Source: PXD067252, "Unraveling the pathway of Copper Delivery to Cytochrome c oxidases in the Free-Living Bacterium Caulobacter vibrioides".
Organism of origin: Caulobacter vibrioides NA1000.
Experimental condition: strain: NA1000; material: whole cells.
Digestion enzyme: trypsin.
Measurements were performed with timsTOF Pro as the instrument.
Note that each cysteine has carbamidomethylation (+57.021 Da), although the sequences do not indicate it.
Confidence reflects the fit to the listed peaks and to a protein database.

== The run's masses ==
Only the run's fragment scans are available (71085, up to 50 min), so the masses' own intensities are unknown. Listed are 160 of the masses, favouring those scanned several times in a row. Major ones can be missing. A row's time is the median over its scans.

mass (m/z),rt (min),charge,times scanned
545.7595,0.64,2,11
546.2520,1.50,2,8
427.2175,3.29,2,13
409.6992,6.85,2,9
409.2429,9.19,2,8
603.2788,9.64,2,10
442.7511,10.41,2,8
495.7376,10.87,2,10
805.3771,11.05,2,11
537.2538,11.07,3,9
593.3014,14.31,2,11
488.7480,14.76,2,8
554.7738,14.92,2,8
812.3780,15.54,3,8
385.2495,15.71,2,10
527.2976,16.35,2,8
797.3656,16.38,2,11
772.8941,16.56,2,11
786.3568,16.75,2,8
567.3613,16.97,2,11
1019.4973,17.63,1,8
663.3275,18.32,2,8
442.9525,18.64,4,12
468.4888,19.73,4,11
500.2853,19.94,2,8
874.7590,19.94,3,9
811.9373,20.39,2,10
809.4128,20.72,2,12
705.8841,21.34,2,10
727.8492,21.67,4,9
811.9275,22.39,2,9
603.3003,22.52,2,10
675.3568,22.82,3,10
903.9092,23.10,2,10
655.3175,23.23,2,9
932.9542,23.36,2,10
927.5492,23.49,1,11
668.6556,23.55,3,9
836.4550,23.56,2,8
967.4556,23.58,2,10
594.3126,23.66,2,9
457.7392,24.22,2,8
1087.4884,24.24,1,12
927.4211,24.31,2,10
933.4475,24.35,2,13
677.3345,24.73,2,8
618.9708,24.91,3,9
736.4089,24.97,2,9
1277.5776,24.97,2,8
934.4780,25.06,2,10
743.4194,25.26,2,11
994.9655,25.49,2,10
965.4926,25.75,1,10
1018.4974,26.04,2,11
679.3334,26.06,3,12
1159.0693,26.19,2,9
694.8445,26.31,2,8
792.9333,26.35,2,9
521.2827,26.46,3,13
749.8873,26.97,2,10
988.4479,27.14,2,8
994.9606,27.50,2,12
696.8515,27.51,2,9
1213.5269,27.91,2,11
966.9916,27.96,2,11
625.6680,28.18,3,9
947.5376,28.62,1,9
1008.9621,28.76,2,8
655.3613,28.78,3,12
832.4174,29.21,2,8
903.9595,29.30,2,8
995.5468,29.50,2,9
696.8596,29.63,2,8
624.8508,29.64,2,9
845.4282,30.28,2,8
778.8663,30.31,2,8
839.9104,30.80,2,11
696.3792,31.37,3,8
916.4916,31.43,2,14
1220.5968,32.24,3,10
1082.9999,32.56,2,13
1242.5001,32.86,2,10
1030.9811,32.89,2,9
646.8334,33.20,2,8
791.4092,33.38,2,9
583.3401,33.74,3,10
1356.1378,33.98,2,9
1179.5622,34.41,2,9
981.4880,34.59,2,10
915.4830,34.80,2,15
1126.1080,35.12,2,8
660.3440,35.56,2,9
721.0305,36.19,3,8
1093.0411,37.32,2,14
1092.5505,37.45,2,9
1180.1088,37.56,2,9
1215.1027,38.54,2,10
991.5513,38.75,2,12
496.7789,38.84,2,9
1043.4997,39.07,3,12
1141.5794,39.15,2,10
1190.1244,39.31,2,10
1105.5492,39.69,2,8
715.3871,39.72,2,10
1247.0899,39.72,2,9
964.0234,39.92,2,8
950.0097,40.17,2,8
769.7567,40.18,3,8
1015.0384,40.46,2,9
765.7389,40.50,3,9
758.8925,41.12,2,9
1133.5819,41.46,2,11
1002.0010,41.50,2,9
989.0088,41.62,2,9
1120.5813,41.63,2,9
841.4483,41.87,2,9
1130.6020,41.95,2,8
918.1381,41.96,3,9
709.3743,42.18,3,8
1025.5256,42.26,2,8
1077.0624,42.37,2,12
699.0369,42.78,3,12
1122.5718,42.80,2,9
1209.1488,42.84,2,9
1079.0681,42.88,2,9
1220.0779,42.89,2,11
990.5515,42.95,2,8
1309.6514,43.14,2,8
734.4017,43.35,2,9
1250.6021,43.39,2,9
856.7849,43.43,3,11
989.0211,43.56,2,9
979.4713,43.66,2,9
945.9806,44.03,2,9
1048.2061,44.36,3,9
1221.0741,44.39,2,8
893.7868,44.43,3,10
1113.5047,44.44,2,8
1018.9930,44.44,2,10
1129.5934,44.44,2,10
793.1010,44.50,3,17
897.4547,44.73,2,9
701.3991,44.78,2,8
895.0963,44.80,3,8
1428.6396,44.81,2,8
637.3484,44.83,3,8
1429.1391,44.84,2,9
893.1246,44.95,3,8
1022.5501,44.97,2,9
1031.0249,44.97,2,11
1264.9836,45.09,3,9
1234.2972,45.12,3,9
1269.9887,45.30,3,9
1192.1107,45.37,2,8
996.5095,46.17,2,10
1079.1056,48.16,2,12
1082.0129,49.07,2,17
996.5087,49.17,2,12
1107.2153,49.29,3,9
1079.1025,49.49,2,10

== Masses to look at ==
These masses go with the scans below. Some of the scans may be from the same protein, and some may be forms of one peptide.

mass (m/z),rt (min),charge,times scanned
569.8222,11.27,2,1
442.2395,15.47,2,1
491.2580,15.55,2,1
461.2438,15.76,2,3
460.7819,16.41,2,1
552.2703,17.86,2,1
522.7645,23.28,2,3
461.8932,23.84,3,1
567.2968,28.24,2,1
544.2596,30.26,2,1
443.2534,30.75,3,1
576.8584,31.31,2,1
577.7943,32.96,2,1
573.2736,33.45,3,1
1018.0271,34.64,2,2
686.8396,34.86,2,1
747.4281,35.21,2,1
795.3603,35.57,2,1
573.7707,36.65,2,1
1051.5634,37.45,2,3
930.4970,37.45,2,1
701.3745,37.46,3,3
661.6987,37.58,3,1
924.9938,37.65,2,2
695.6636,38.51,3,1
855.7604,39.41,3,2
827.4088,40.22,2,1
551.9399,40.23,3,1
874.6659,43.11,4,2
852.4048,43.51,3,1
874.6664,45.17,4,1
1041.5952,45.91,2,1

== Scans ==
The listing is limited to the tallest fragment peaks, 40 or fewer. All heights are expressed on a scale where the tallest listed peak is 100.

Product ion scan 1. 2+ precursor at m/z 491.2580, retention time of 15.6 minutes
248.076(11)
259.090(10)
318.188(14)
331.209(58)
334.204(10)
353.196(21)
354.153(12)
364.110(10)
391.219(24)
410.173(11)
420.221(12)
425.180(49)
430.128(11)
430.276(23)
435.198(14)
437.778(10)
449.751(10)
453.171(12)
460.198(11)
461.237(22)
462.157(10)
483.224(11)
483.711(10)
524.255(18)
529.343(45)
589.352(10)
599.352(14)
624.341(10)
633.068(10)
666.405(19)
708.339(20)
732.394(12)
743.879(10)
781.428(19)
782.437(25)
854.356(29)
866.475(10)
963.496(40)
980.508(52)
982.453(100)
Likeliest peptide: AEDHVVGVR
Chance of being right: 0.99
Source protein: Peptide methionine sulfoxide reductase MsrB (msrB, B8GY23)
Peak annotations: {"y3": 331.209, "y7(2+)": 391.219, "a4": 425.180, "y4": 430.276, "b4": 453.171, "y5": 529.343, "y6": 666.405, "b7": 708.339, "y7": 781.428}

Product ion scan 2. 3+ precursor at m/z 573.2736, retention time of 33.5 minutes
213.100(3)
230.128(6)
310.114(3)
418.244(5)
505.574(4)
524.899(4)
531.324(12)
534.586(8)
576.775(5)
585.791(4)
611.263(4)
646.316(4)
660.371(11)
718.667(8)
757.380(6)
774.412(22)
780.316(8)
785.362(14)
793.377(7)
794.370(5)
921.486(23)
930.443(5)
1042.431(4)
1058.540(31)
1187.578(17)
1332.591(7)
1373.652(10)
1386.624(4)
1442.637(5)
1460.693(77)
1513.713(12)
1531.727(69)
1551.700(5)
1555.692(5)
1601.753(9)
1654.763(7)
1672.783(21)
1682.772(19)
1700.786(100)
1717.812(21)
Likeliest peptide: WASWEHFNELDRK
Chance of being right: 0.99
Source protein: Urocanate hydratase (hutU, B8H2R9)
Peak annotations: {"a2": 230.128, "y3": 418.244, "y4": 531.324, "y9-NH3(2+)": 585.791, "y5": 660.371, "y6-NH3": 757.380, "y6": 774.412, "y7": 921.486, "y8": 1058.540, "y9": 1187.578, "y10": 1373.652, "y11": 1460.693, "y12-H2O": 1513.713, "y12": 1531.727, "precursor": 1717.812}

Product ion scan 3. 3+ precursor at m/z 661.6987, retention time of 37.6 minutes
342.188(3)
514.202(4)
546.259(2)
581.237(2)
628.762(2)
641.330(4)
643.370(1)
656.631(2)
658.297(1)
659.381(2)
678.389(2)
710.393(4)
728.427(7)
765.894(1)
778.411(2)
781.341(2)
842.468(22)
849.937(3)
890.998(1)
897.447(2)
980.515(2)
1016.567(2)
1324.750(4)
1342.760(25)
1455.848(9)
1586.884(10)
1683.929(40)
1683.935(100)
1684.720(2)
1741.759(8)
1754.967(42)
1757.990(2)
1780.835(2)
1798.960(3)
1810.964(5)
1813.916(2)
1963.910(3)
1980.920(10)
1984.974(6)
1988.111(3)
Likeliest peptide: DIAPMLGLRPPYGEGIRK
Chance of being right: 0.90
Source protein: Probable coniferyl aldehyde dehydrogenase (calB, Q9A777)
Peak annotations: {"b6": 641.330, "y11(2+)": 643.370, "y6": 659.381, "y13(2+)": 728.427, "y15(2+)": 842.468, "y9": 1016.567, "y12-H2O": 1324.750, "y12": 1342.760, "y13": 1455.848, "y14": 1586.884, "y15": 1683.935, "y16": 1754.967}

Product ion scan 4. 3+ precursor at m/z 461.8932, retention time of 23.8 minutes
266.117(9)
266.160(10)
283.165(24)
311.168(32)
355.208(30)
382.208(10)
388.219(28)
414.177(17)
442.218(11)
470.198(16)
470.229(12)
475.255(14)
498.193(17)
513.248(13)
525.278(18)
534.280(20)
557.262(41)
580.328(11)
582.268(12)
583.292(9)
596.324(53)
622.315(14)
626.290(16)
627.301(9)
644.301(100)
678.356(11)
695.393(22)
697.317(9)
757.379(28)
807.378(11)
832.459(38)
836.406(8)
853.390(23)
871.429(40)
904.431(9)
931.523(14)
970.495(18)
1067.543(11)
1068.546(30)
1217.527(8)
Likeliest peptide: MNAPVNLSSDAHK
Chance of being right: 0.99
Source protein: Probable coniferyl aldehyde dehydrogenase (calB, Q9A777)
Peak annotations: {"y2-H2O": 266.160, "internal PVN": 311.168, "y3": 355.208, "internal NAPV": 382.208, "b4": 414.177, "y4": 470.229, "b5": 513.248, "y10-H2O(2+)": 525.278, "y10(2+)": 534.280, "y5": 557.262, "y6-H2O": 626.290, "b6": 627.301, "y6": 644.301, "y7": 757.379, "y8": 871.429, "y9": 970.495, "y10": 1067.543}

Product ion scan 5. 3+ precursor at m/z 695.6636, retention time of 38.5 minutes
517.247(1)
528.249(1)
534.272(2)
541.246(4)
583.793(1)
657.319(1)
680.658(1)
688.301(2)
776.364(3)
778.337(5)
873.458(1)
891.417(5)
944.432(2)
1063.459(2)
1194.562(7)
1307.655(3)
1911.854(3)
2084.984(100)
Likeliest peptide: DFGRPDQQHLIEDMLDR
Chance of being right: 0.90
Source protein: Acyl-CoA dehydrogenase (CCNA_03567, A0A0H3CCJ4)
Peak annotations: {"y4-NH3": 517.247, "y4": 534.272, "b9(2+)": 541.246, "y16(3+)": 657.319, "b6": 688.301, "b13(2+)": 776.364, "y6": 778.337, "y7": 891.417, "b8": 944.432, "b9-H2O": 1063.459, "b10": 1194.562, "b11": 1307.655, "precursor": 2084.984}

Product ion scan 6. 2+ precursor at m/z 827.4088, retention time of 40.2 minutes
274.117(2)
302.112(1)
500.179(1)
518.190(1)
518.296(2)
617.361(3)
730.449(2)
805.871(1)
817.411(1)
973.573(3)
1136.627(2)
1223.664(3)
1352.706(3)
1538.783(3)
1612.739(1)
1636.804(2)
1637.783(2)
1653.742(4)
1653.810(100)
Likeliest peptide: DWESYDKIVETLR
Chance of being right: 0.99
Source protein: Urocanate hydratase (hutU, B8H2R9)
Peak annotations: {"a2": 274.117, "b2": 302.112, "b4-H2O": 500.179, "b4": 518.190, "y4": 518.296, "y5": 617.361, "y6": 730.449, "y8": 973.573, "y9": 1136.627, "y10": 1223.664, "y11": 1352.706, "y12": 1538.783, "precursor": 1653.810}

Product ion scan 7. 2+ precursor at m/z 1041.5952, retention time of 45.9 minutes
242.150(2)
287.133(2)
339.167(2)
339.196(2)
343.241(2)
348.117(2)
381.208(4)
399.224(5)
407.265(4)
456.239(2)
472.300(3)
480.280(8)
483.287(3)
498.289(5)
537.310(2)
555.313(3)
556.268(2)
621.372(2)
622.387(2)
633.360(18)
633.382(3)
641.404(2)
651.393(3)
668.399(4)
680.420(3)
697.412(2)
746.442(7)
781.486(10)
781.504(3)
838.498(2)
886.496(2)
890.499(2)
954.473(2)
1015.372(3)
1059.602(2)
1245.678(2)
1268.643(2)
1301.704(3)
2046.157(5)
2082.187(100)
Likeliest peptide: TPISVGLLGNAAELLPELFK
Chance of being right: 0.99
Source protein: Urocanate hydratase (hutU, B8H2R9)
Peak annotations: {"b4-H2O": 381.208, "b4": 399.224, "y3": 407.265, "b5-H2O": 480.280, "b5": 498.289, "b6-H2O": 537.310, "b6": 555.313, "y5": 633.360, "b7": 668.399, "y6": 746.442, "b8": 781.486, "b9": 838.498, "y9": 1059.602, "y12": 1301.704, "precursor": 2082.187}

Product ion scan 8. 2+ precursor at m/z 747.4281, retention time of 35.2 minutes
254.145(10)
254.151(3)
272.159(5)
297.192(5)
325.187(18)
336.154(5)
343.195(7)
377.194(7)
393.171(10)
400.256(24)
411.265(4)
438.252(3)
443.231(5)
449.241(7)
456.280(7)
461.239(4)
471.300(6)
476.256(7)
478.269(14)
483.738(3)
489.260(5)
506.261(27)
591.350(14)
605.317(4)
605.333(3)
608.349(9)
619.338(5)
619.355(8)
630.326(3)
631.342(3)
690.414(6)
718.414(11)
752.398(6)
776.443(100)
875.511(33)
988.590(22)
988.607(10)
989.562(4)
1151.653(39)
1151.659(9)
Likeliest peptide: GITAYLVPAHAPGVK
Chance of being right: 0.99
Source protein: Acyl-CoA dehydrogenase (CCNA_03567, A0A0H3CCJ4)
Peak annotations: {"b3-H2O": 254.151, "b3": 272.159, "b4-H2O": 325.187, "internal TAY": 336.154, "b4": 343.195, "internal PAHA": 377.194, "y4": 400.256, "y9(2+)": 438.252, "internal ITAY": 449.241, "y5": 471.300, "a5": 478.269, "b5": 506.261, "a6": 591.350, "y6": 608.349, "b6": 619.338, "a7": 690.414, "b7": 718.414, "y8": 776.443, "y9": 875.511, "y10": 988.590, "y11": 1151.659}

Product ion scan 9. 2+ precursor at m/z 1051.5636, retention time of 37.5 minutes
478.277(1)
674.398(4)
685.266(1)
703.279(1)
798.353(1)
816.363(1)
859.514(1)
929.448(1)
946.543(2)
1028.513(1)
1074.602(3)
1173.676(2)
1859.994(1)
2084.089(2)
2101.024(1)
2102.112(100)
Likeliest peptide: LEDDETLLVQSGKPVGVFR
Chance of being right: 0.99
Source protein: Urocanate hydratase (hutU, B8H2R9)
Peak annotations: {"y4": 478.277, "y6": 674.398, "b6-H2O": 685.266, "b6": 703.279, "b7-H2O": 798.353, "b7": 816.363, "y8": 859.514, "b8": 929.448, "y9": 946.543, "b9": 1028.513, "y10": 1074.602, "y11": 1173.676, "y17": 1859.994, "precursor": 2102.112}

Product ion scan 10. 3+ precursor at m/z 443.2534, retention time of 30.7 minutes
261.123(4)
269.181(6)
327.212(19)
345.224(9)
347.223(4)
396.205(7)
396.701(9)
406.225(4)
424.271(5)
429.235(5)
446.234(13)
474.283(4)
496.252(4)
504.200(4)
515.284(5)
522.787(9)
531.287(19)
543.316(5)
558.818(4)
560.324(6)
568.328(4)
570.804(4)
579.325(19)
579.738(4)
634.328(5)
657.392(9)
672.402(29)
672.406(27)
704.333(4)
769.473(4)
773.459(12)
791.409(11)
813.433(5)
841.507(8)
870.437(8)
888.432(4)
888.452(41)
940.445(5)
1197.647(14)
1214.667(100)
Likeliest peptide: LGLRPPYGEGIR
Chance of being right: 0.99
Source protein: Probable coniferyl aldehyde dehydrogenase (calB, Q9A777)
Peak annotations: {"internal PY": 261.123, "b5(2+)": 269.181, "y3-H2O": 327.212, "y3": 345.224, "y7(2+)": 396.205, "y9(2+)": 522.787, "y5": 531.287, "b11-H2O(2+)": 568.328, "y10-NH3(2+)": 570.804, "y10(2+)": 579.325, "y7": 791.409, "y8-H2O": 870.437, "y8": 888.452, "y11-NH3": 1197.647, "y11": 1214.667}

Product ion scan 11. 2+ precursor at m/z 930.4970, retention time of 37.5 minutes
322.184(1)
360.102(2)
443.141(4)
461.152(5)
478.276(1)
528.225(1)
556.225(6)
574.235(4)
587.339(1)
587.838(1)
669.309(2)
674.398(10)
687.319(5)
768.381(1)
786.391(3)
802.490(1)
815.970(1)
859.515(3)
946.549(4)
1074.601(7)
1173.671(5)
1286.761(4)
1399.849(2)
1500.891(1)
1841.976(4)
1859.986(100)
Against scan 9, this peptide measures about 242.13 Da lighter. Shared peaks include that scan's y4, y6, y8, y9, y10 and y11. Shifted by that mass: scan 9's b6 to 461.152 (b4 here), b7 to 574.235 (b5 here), b8 to 687.319 (b6 here), b9 to 786.391 (b7 here).
Likeliest peptide: DDETLLVQSGKPVGVFR
Chance of being right: 0.99
Source protein: Urocanate hydratase (hutU, B8H2R9)
Peak annotations: {"y2": 322.184, "b3": 360.102, "b4-H2O": 443.141, "b4": 461.152, "y4": 478.276, "b5-H2O": 556.225, "b5": 574.235, "y11(2+)": 587.339, "y11(2+) 13C": 587.838, "b6-H2O": 669.309, "y6": 674.398, "b6": 687.319, "b7-H2O": 768.381, "b7": 786.391, "y7": 802.490, "y8": 859.515, "y9": 946.549, "y10": 1074.601, "y11": 1173.671, "y12": 1286.761, "y13": 1399.849, "y14": 1500.891, "precursor": 1859.986}

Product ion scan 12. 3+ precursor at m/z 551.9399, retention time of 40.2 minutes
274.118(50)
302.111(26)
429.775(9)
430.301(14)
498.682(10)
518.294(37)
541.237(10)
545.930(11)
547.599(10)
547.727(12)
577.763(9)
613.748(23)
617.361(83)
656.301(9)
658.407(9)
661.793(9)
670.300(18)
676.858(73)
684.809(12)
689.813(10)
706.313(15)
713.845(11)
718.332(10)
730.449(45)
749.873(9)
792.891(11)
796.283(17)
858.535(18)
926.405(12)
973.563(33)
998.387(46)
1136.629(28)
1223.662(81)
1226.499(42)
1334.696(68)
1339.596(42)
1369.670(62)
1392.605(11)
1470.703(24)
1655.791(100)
Same neutral mass as scan 6, at another charge and at about the same time. Shared peaks include that scan's b2, y4, y5, y6, y8, y9 and y10.
Likeliest peptide: DWESYDKIVETLR
Chance of being right: 0.99
Source protein: Urocanate hydratase (hutU, B8H2R9)
Peak annotations: {"a2": 274.118, "b2": 302.111, "y7(2+)": 429.775, "y4": 518.294, "precursor-H2O(3+)": 545.930, "y5": 617.361, "y11(2+)": 676.858, "y6": 730.449, "b6": 796.283, "y7": 858.535, "y8": 973.563, "y9": 1136.629, "y10": 1223.662, "y11-H2O": 1334.696}

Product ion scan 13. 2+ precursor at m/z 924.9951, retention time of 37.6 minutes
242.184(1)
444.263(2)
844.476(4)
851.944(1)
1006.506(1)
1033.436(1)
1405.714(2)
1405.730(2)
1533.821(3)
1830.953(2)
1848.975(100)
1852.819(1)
Likeliest peptide: AMIKPSEFTPATSDLLK
Chance of being right: 0.90
Source protein: Probable coniferyl aldehyde dehydrogenase (calB, Q9A777)
Peak annotations: {"y2-H2O": 242.184, "b4": 444.263, "y8": 844.476, "b16(2+)": 851.944, "y13": 1405.714, "y14": 1533.821, "precursor": 1848.975}

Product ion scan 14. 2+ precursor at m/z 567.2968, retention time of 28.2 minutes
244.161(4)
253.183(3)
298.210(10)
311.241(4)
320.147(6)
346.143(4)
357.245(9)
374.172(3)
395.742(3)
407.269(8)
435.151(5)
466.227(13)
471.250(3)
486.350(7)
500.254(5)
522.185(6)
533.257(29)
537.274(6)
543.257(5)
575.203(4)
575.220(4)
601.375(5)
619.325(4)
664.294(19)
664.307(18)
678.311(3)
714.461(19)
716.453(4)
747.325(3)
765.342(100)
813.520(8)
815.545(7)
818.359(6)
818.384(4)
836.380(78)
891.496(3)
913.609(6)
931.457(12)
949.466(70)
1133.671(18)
Likeliest peptide: AILATMSDSPK
Chance of being right: 0.99
Source protein: Uncharacterized protein (CCNA_03014, A0A0H3CB71)
Peak annotations: {"b3": 298.210, "y7-H2O(2+)": 374.172, "internal TMSD": 435.151, "y9-H2O(2+)": 466.227, "y5": 533.257, "y6": 664.294, "y7-H2O": 747.325, "y7": 765.342, "y8-H2O": 818.359, "y8": 836.380, "y9-H2O": 931.457, "y9": 949.466}

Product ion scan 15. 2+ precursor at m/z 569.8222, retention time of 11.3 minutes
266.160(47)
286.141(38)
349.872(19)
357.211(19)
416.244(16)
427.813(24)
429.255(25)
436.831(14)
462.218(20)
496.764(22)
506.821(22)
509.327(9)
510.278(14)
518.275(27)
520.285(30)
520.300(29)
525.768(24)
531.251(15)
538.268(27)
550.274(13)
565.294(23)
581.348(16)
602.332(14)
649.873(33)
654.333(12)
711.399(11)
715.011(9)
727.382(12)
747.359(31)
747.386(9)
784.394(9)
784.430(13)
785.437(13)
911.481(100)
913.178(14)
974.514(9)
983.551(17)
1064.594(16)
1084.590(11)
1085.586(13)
Likeliest peptide: VKEAMAPKHK
Chance of being right: 0.99
Source protein: Beta-casein (CSN2, P02666, Bos taurus), a common contaminant
Peak annotations: {"y2-H2O": 266.160, "b3": 357.211, "b9(2+)": 496.764, "y4": 509.327, "y9(2+)": 520.285, "y6": 711.399, "b7": 727.382, "y8": 911.481, "b9-H2O": 974.514}

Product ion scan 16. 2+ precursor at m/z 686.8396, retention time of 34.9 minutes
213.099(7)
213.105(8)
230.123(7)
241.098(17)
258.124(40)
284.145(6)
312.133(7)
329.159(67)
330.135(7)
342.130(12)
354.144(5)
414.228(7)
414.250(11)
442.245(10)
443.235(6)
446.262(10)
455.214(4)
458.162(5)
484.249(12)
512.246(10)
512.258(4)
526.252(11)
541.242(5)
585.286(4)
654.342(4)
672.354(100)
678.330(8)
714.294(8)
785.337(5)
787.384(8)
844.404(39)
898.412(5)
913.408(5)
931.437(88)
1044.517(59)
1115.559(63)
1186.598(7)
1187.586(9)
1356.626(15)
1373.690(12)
Likeliest peptide: WAALSGDPEDIAK
Chance of being right: 0.99
Source protein: Urocanate hydratase (hutU, B8H2R9)
Peak annotations: {"b2": 258.124, "b3": 329.159, "internal DPE": 342.130, "a4": 414.250, "b4": 442.245, "y4": 446.262, "internal PEDI": 455.214, "internal PEDIA": 526.252, "y12-NH3(2+)": 585.286, "y6-H2O": 654.342, "y6": 672.354, "precursor-NH3(2+)": 678.330, "y7": 787.384, "y8": 844.404, "y9": 931.437, "y10": 1044.517, "y11": 1115.559, "y12": 1186.598}

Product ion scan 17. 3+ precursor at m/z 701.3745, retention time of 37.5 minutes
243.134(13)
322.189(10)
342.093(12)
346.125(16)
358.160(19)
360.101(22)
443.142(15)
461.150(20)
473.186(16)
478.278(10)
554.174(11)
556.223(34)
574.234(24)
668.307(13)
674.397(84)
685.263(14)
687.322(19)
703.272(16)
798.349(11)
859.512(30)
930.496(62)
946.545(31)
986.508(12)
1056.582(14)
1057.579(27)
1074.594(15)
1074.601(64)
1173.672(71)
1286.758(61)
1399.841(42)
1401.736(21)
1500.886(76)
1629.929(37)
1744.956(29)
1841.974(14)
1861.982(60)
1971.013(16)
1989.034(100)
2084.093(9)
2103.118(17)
The same neutral mass as scan 9, in a different charge state and at about the same time. Shared peaks include that scan's b6, y4, y6, y8, y9, y10 and y11.
Likeliest peptide: LEDDETLLVQSGKPVGVFR
Chance of being right: 0.99
Source protein: Urocanate hydratase (hutU, B8H2R9)
Peak annotations: {"b2": 243.134, "y2": 322.189, "internal EDD-H2O": 342.093, "internal DET": 346.125, "b3": 358.160, "internal EDD": 360.101, "internal DDET": 461.150, "b4": 473.186, "y4": 478.278, "y6": 674.397, "b6-H2O": 685.263, "b6": 703.272, "b7-H2O": 798.349, "y8": 859.512, "y17(2+)": 930.496, "y9": 946.545, "y18-NH3(2+)": 986.508, "y10-H2O": 1056.582, "y10-NH3": 1057.579, "y10": 1074.601, "y11": 1173.672, "y12": 1286.758, "y13": 1399.841, "y14": 1500.886, "y15": 1629.929, "y16": 1744.956, "y17-H2O": 1841.974, "y18-H2O": 1971.013, "y18": 1989.034}

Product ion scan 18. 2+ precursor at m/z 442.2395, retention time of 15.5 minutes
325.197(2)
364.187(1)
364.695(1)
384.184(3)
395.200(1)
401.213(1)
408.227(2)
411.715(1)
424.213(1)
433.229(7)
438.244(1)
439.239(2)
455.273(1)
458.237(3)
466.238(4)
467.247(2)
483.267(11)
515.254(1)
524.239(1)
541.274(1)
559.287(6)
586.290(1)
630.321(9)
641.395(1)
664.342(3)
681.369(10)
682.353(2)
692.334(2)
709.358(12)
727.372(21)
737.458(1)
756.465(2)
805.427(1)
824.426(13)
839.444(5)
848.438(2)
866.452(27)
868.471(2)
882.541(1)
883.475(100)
Likeliest peptide: RPATGPER
Chance of being right: 0.99
Source protein: Urocanate hydratase (hutU, B8H2R9)
Peak annotations: {"b3": 325.197, "y7(2+)": 364.187, "y3-NH3": 384.184, "y3": 401.213, "precursor-H2O(2+)": 433.229, "a5": 455.273, "y4": 458.237, "b5-NH3": 466.238, "b5": 483.267, "y5-H2O": 541.274, "y5": 559.287, "y6": 630.321, "a7": 681.369, "b7-NH3": 692.334, "b7": 709.358, "y7": 727.372, "precursor": 883.475}

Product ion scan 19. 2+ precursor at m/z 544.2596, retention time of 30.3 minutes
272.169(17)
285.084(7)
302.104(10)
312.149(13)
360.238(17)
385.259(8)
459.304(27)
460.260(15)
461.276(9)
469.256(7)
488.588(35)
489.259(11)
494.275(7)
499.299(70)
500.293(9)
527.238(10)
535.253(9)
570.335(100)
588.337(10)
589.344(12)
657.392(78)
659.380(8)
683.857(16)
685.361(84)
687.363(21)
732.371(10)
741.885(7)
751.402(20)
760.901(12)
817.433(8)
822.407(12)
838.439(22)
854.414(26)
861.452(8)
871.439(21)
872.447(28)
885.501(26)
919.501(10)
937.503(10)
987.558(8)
Likeliest peptide: TDWDAGGLPR
Chance of being right: 0.99
Source protein: Acyl-CoA dehydrogenase (CCNA_03567, A0A0H3CCJ4)
Peak annotations: {"y2": 272.169, "y3": 385.259, "y5": 499.299, "precursor-H2O(2+)": 535.253, "y6": 570.335, "y7": 685.361, "y8-NH3": 854.414, "y8": 871.439}

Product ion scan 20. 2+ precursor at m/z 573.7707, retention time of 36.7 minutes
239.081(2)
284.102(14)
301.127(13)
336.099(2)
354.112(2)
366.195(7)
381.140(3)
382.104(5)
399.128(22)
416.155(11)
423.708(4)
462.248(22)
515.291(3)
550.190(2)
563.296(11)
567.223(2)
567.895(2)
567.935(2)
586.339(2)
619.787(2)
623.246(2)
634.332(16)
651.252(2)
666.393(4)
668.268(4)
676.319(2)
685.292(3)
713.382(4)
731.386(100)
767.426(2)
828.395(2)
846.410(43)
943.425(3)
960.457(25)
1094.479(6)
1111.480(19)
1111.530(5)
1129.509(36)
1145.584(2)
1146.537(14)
Likeliest peptide: WNDPATGVMR
Chance of being right: 0.99
Source protein: Urocanate hydratase (hutU, B8H2R9)
Peak annotations: {"b2-NH3": 284.102, "b2": 301.127, "y7(2+)": 366.195, "b3-NH3": 399.128, "b3": 416.155, "y8(2+)": 423.708, "y4": 462.248, "y5": 563.296, "b5-NH3": 567.223, "y6": 634.332, "b6-NH3": 668.268, "b6": 685.292, "y7": 731.386, "y8-H2O": 828.395, "y8": 846.410, "y9-NH3": 943.425, "y9": 960.457, "precursor": 1146.537}

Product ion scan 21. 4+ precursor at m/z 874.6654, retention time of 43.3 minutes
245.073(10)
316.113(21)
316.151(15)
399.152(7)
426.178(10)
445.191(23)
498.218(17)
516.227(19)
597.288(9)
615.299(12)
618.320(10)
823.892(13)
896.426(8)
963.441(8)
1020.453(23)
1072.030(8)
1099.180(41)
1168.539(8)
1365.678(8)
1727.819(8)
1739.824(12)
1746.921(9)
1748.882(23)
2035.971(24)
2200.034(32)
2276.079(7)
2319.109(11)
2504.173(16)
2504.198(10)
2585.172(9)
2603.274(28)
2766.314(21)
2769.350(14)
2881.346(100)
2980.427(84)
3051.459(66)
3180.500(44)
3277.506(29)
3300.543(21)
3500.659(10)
Likeliest peptide: TVDEAVDYVNAHDRPLALYWFGTDEAEKDR
Chance of being right: 0.90
Source protein: Probable coniferyl aldehyde dehydrogenase (calB, Q9A777)
Peak annotations: {"internal DEA": 316.113, "b3": 316.151, "b4": 445.191, "b5-H2O": 498.218, "b5": 516.227, "b6-H2O": 597.288, "b6": 615.299, "y5": 618.320, "y8": 963.441, "y9": 1020.453, "b19(2+)": 1072.030, "y28(3+)": 1099.180, "y19": 2319.109, "y21": 2504.198, "y22": 2603.274, "y23": 2766.314, "y24": 2881.346, "y25": 2980.427, "y26": 3051.459, "y27": 3180.500, "y28-H2O": 3277.506}

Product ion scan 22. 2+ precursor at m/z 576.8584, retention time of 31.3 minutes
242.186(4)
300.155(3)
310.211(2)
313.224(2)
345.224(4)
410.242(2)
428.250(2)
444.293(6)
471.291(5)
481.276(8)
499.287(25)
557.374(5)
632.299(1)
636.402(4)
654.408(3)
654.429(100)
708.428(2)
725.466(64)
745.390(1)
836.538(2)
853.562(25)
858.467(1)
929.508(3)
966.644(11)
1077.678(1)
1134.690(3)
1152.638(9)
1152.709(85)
Likeliest peptide: GELKAPIVIGR
Chance of being right: 0.99
Source protein: Urocanate hydratase (hutU, B8H2R9)
Peak annotations: {"internal LK": 242.186, "b3": 300.155, "internal PIV": 310.211, "internal LKA": 313.224, "y3": 345.224, "b4-H2O": 410.242, "b4": 428.250, "y4": 444.293, "a5": 471.291, "b5-H2O": 481.276, "b5": 499.287, "y5": 557.374, "y6": 654.429, "y7": 725.466, "y8-NH3": 836.538, "y8": 853.562, "y9": 966.644, "y10-H2O": 1077.678, "precursor": 1152.709}

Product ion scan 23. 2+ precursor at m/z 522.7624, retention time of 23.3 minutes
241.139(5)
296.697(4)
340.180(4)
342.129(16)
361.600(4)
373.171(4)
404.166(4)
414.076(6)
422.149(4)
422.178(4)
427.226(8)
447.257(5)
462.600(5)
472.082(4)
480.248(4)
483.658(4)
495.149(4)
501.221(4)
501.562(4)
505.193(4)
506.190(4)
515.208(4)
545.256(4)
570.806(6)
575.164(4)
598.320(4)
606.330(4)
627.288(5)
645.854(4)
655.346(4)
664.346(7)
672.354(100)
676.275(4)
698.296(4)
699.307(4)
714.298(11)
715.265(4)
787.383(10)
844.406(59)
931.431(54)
Relative to scan 16, this peptide measures about 328.15 Da lighter. The peaks in common include that scan's y6, y7, y8 and y9.
Likeliest peptide: LSGDPEDIAK
Chance of being right: 0.99
Source protein: Urocanate hydratase (hutU, B8H2R9)
Peak annotations: {"internal DPE": 342.129, "b4": 373.171, "y6": 672.354, "b7": 714.298, "y7": 787.383, "y8": 844.406, "y9": 931.431}

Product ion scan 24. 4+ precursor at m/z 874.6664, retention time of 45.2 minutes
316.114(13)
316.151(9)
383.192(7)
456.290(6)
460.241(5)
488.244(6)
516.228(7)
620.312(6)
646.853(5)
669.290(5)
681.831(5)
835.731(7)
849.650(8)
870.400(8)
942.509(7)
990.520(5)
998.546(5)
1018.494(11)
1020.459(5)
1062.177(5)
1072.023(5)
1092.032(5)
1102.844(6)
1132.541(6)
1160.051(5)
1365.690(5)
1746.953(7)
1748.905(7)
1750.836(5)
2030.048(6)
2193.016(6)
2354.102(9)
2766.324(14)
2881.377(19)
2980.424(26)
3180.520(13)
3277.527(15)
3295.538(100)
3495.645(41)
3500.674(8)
The same precursor as scan 21, but 2 min later. Recurring here: that scan's b3, b5, b19(2+), y9, y23, y24, y25 and y27.
Likeliest peptide: TVDEAVDYVNAHDRPLALYWFGTDEAEKDR
Chance of being right: 0.90
Source protein: Probable coniferyl aldehyde dehydrogenase (calB, Q9A777)
Peak annotations: {"internal DEA": 316.114, "b3": 316.151, "b5": 516.228, "precursor-NH3(4+)": 870.400, "y9": 1020.459, "b19(2+)": 1072.023, "y19(2+)": 1160.051, "y23": 2766.324, "y24": 2881.377, "y25": 2980.424, "y27": 3180.520, "y28-H2O": 3277.527, "y28": 3295.538, "precursor": 3495.645}

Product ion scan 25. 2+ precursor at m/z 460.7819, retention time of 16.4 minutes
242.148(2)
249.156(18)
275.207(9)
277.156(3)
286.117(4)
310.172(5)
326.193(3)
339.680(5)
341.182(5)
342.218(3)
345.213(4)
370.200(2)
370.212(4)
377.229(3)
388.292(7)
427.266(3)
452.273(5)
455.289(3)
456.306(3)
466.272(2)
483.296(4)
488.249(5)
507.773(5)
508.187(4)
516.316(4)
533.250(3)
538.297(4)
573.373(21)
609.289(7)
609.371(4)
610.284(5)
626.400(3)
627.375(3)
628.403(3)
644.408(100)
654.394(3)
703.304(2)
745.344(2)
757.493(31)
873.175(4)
Likeliest peptide: YLAGQIKK
Chance of being right: 0.99
Source protein: Probable coniferyl aldehyde dehydrogenase (calB, Q9A777)
Peak annotations: {"internal QI": 242.148, "a2": 249.156, "y2": 275.207, "b2": 277.156, "y3": 388.292, "internal GQIK": 427.266, "precursor-NH3(2+)": 452.273, "y5": 573.373, "y6": 644.408, "y7": 757.493}

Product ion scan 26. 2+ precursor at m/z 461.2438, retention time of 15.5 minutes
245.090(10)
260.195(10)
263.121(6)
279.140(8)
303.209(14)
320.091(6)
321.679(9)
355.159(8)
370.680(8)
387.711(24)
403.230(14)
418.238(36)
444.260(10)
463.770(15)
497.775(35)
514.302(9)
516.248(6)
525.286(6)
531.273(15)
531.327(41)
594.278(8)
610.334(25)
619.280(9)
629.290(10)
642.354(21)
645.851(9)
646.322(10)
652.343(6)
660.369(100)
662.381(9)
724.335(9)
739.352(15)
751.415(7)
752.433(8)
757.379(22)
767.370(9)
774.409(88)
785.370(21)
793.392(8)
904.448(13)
Against scan 2, the neutral mass is about 796.33 Da lighter. Recurring here: scan 2's y3, y4, y5 and y6.
Likeliest peptide: FNELDRK
Chance of being right: 0.99
Source protein: Urocanate hydratase (hutU, B8H2R9)
Peak annotations: {"b2-NH3": 245.090, "y2": 303.209, "y5-H2O(2+)": 321.679, "y6(2+)": 387.711, "y3": 418.238, "y4-NH3": 514.302, "y4": 531.327, "b5": 619.280, "y5-H2O": 642.354, "y5": 660.369, "y6-NH3": 757.379, "y6": 774.409}

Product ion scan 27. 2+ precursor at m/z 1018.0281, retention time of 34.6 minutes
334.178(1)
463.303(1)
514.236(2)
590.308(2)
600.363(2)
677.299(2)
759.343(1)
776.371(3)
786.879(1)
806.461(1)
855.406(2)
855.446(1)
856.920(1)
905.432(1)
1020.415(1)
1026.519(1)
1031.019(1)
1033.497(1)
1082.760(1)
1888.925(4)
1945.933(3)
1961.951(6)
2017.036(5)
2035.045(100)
Likeliest peptide: VLLHHGTEAPFCGGLLGEK
Chance of being right: 0.60
Source protein: Peptide methionine sulfoxide reductase MsrB (msrB, B8GY23), if the peptide is right
Peak annotations: {"b4": 463.303, "b5": 600.363, "y15(2+)": 786.879, "y16(2+)": 855.406, "b18": 1888.925, "precursor": 2035.045}

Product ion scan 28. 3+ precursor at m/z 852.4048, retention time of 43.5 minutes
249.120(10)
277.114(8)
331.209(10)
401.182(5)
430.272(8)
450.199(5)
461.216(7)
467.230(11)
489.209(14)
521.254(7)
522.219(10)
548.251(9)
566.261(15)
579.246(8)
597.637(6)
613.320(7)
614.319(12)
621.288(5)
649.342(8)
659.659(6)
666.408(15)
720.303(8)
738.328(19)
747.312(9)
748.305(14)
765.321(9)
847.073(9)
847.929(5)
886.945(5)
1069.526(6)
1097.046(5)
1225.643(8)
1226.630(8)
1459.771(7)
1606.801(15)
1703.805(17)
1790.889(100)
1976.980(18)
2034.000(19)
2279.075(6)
Compared with scan 1, this peptide measures about 1573.69 Da heavier. Recurring here: that scan's y3, y4 and y6.
Likeliest peptide: FESGTGWPSFYAPFAEDHVVGVR
Chance of being right: 0.90
Source protein: Peptide methionine sulfoxide reductase MsrB (msrB, B8GY23)
Peak annotations: {"a2": 249.120, "b2": 277.114, "y3": 331.209, "y4": 430.272, "b5": 522.219, "internal PSFYA": 566.261, "b6": 579.246, "y11(2+)": 613.320, "y6": 666.408, "b7-H2O": 747.312, "b7": 765.321, "y16-H2O(2+)": 886.945, "y11": 1225.643, "y14": 1606.801, "y16": 1790.889, "y17": 1976.980, "y18": 2034.000, "y21": 2279.075}

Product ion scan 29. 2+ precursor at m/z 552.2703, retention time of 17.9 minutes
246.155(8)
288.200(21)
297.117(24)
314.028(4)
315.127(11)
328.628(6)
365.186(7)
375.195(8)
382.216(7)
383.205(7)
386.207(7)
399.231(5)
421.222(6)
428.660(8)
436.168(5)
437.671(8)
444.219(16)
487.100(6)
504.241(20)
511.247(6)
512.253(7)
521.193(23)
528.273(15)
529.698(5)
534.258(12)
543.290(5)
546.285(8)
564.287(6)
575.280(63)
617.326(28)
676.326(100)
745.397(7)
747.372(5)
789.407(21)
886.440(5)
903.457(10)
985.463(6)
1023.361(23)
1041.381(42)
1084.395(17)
Likeliest peptide: EANLTAEEAR
Chance of being right: 0.99
Source protein: Peptide methionine sulfoxide reductase MsrB (msrB, B8GY23)
Peak annotations: {"y2": 246.155, "b3-H2O": 297.117, "b3": 315.127, "y3": 375.195, "y7-H2O(2+)": 386.207, "y4": 504.241, "b5-H2O": 511.247, "y5": 575.280, "y6": 676.326, "y7": 789.407, "y8-NH3": 886.440, "y8": 903.457}

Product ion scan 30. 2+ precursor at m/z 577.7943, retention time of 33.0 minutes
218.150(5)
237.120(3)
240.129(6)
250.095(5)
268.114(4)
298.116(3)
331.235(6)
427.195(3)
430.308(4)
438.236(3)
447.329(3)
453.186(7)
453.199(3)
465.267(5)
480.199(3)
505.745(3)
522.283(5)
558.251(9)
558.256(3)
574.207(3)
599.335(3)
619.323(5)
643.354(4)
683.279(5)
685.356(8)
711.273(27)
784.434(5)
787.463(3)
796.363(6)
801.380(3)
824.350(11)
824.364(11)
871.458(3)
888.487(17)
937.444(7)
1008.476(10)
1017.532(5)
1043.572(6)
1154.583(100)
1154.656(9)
Likeliest peptide: HEWEELLAK
Chance of being right: 0.99
Source protein: Acyl-CoA dehydrogenase (CCNA_03567, A0A0H3CCJ4)
Peak annotations: {"y2": 218.150, "y3": 331.235, "b3": 453.186, "internal WEEL": 558.256, "a5": 683.279, "b5": 711.273, "a6": 796.363, "b6": 824.364, "y7-NH3": 871.458, "y7": 888.487, "b7": 937.444, "b8": 1008.476, "y8": 1017.532, "precursor": 1154.583}

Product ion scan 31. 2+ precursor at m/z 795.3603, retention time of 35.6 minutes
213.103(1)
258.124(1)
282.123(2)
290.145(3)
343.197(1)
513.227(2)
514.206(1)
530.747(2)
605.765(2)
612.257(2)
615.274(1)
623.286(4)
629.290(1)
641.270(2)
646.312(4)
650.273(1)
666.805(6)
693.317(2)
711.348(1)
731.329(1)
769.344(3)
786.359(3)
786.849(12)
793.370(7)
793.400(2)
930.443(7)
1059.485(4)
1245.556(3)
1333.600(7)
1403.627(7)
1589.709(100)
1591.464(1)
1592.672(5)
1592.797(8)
Relative to scan 2, the neutral mass is about 128.09 Da lighter. Shifted by that mass: scan 2's y3 to 290.145 (y2 here), y6 to 646.312 (y5 here), y8 to 930.443 (y7 here), y9 to 1059.485 (y8 here), y10 to 1245.556 (y9 here).
Likeliest peptide: WASWEHFNELDR
Chance of being right: 0.99
Source protein: Urocanate hydratase (hutU, B8H2R9)
Peak annotations: {"b2": 258.124, "y2": 290.145, "b4-H2O": 513.227, "y9(2+)": 623.286, "y5-NH3": 629.290, "y5": 646.312, "y10(2+)": 666.805, "y11-H2O(2+)": 693.317, "precursor-H2O(2+)": 786.359, "precursor-NH3(2+)": 786.849, "y6": 793.370, "y7": 930.443, "y8": 1059.485, "y9": 1245.556, "y11": 1403.627, "precursor": 1589.709}

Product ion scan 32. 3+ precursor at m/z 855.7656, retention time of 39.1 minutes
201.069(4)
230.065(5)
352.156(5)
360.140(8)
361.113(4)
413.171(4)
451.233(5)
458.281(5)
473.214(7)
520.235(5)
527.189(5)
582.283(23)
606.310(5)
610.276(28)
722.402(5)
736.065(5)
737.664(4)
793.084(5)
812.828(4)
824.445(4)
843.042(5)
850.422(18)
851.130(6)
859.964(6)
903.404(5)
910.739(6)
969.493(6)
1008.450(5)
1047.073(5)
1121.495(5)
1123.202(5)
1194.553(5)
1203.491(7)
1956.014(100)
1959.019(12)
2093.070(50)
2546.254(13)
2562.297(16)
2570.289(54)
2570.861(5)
Likeliest peptide: no reliable match

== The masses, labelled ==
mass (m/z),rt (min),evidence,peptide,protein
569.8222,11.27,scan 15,VKEAMAPKHK,"CSN2 of Bos taurus, a contaminant"
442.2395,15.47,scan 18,RPATGPER,hutU
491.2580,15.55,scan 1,AEDHVVGVR,msrB
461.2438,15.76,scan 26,FNELDRK,hutU
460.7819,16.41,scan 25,YLAGQIKK,calB
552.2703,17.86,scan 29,EANLTAEEAR,msrB
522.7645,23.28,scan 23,LSGDPEDIAK,hutU
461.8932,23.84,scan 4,MNAPVNLSSDAHK,calB
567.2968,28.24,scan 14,AILATMSDSPK,Uncharacterized protein (A0A0H3CB71)
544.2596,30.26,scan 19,TDWDAGGLPR,Acyl-CoA dehydrogenase (A0A0H3CCJ4)
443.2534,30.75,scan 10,LGLRPPYGEGIR,calB
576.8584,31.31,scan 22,GELKAPIVIGR,hutU
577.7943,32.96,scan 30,HEWEELLAK,Acyl-CoA dehydrogenase (A0A0H3CCJ4)
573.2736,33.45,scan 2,WASWEHFNELDRK,hutU
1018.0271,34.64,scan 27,VLLHHGTEAPFCGGLLGEK (uncertain),"msrB, if the peptide is right"
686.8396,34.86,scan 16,WAALSGDPEDIAK,hutU
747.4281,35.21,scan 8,GITAYLVPAHAPGVK,Acyl-CoA dehydrogenase (A0A0H3CCJ4)
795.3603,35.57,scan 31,WASWEHFNELDR,hutU
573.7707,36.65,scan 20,WNDPATGVMR,hutU
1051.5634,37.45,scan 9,LEDDETLLVQSGKPVGVFR,hutU
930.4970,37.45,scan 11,DDETLLVQSGKPVGVFR,hutU
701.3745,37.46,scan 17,LEDDETLLVQSGKPVGVFR,hutU
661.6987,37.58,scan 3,DIAPMLGLRPPYGEGIRK,calB
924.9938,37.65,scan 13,AMIKPSEFTPATSDLLK,calB
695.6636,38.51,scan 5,DFGRPDQQHLIEDMLDR,Acyl-CoA dehydrogenase (A0A0H3CCJ4)
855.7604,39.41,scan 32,unknown,-
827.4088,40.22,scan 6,DWESYDKIVETLR,hutU
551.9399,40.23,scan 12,DWESYDKIVETLR,hutU
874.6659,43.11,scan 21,TVDEAVDYVNAHDRPLALYWFGTDEAEKDR,calB
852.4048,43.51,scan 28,FESGTGWPSFYAPFAEDHVVGVR,msrB
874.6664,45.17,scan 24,TVDEAVDYVNAHDRPLALYWFGTDEAEKDR,calB
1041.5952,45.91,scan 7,TPISVGLLGNAAELLPELFK,hutU

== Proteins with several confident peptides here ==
- Scans 1, 28 and 29: 3 peptides of Peptide methionine sulfoxide reductase MsrB (msrB, B8GY23). These scans cover residues 26-35 and 75-97 of its 159 residues. Scan 27 may belong here too.
- Scans 2, 6, 7, 9, 11, 12, 16, 17, 18, 20, 22, 23, 26 and 31: 12 peptides of Urocanate hydratase (hutU, B8H2R9). These scans cover residues 11-18, 59-71, 73-91, 110-122, 232-251, 361-373, 430-440 and 521-530 of its 554 residues.
- Scans 3, 4, 10, 13, 21, 24 and 25: 6 peptides of Probable coniferyl aldehyde dehydrogenase (calB, Q9A777). These scans cover residues 1-13, 151-167, 372-401 and 460-485 of its 485 residues.
- Scans 5, 8, 19 and 30: 4 peptides of Acyl-CoA dehydrogenase (CCNA_03567, A0A0H3CCJ4). These scans cover residues 48-66, 131-147 and 216-230 of its 435 residues.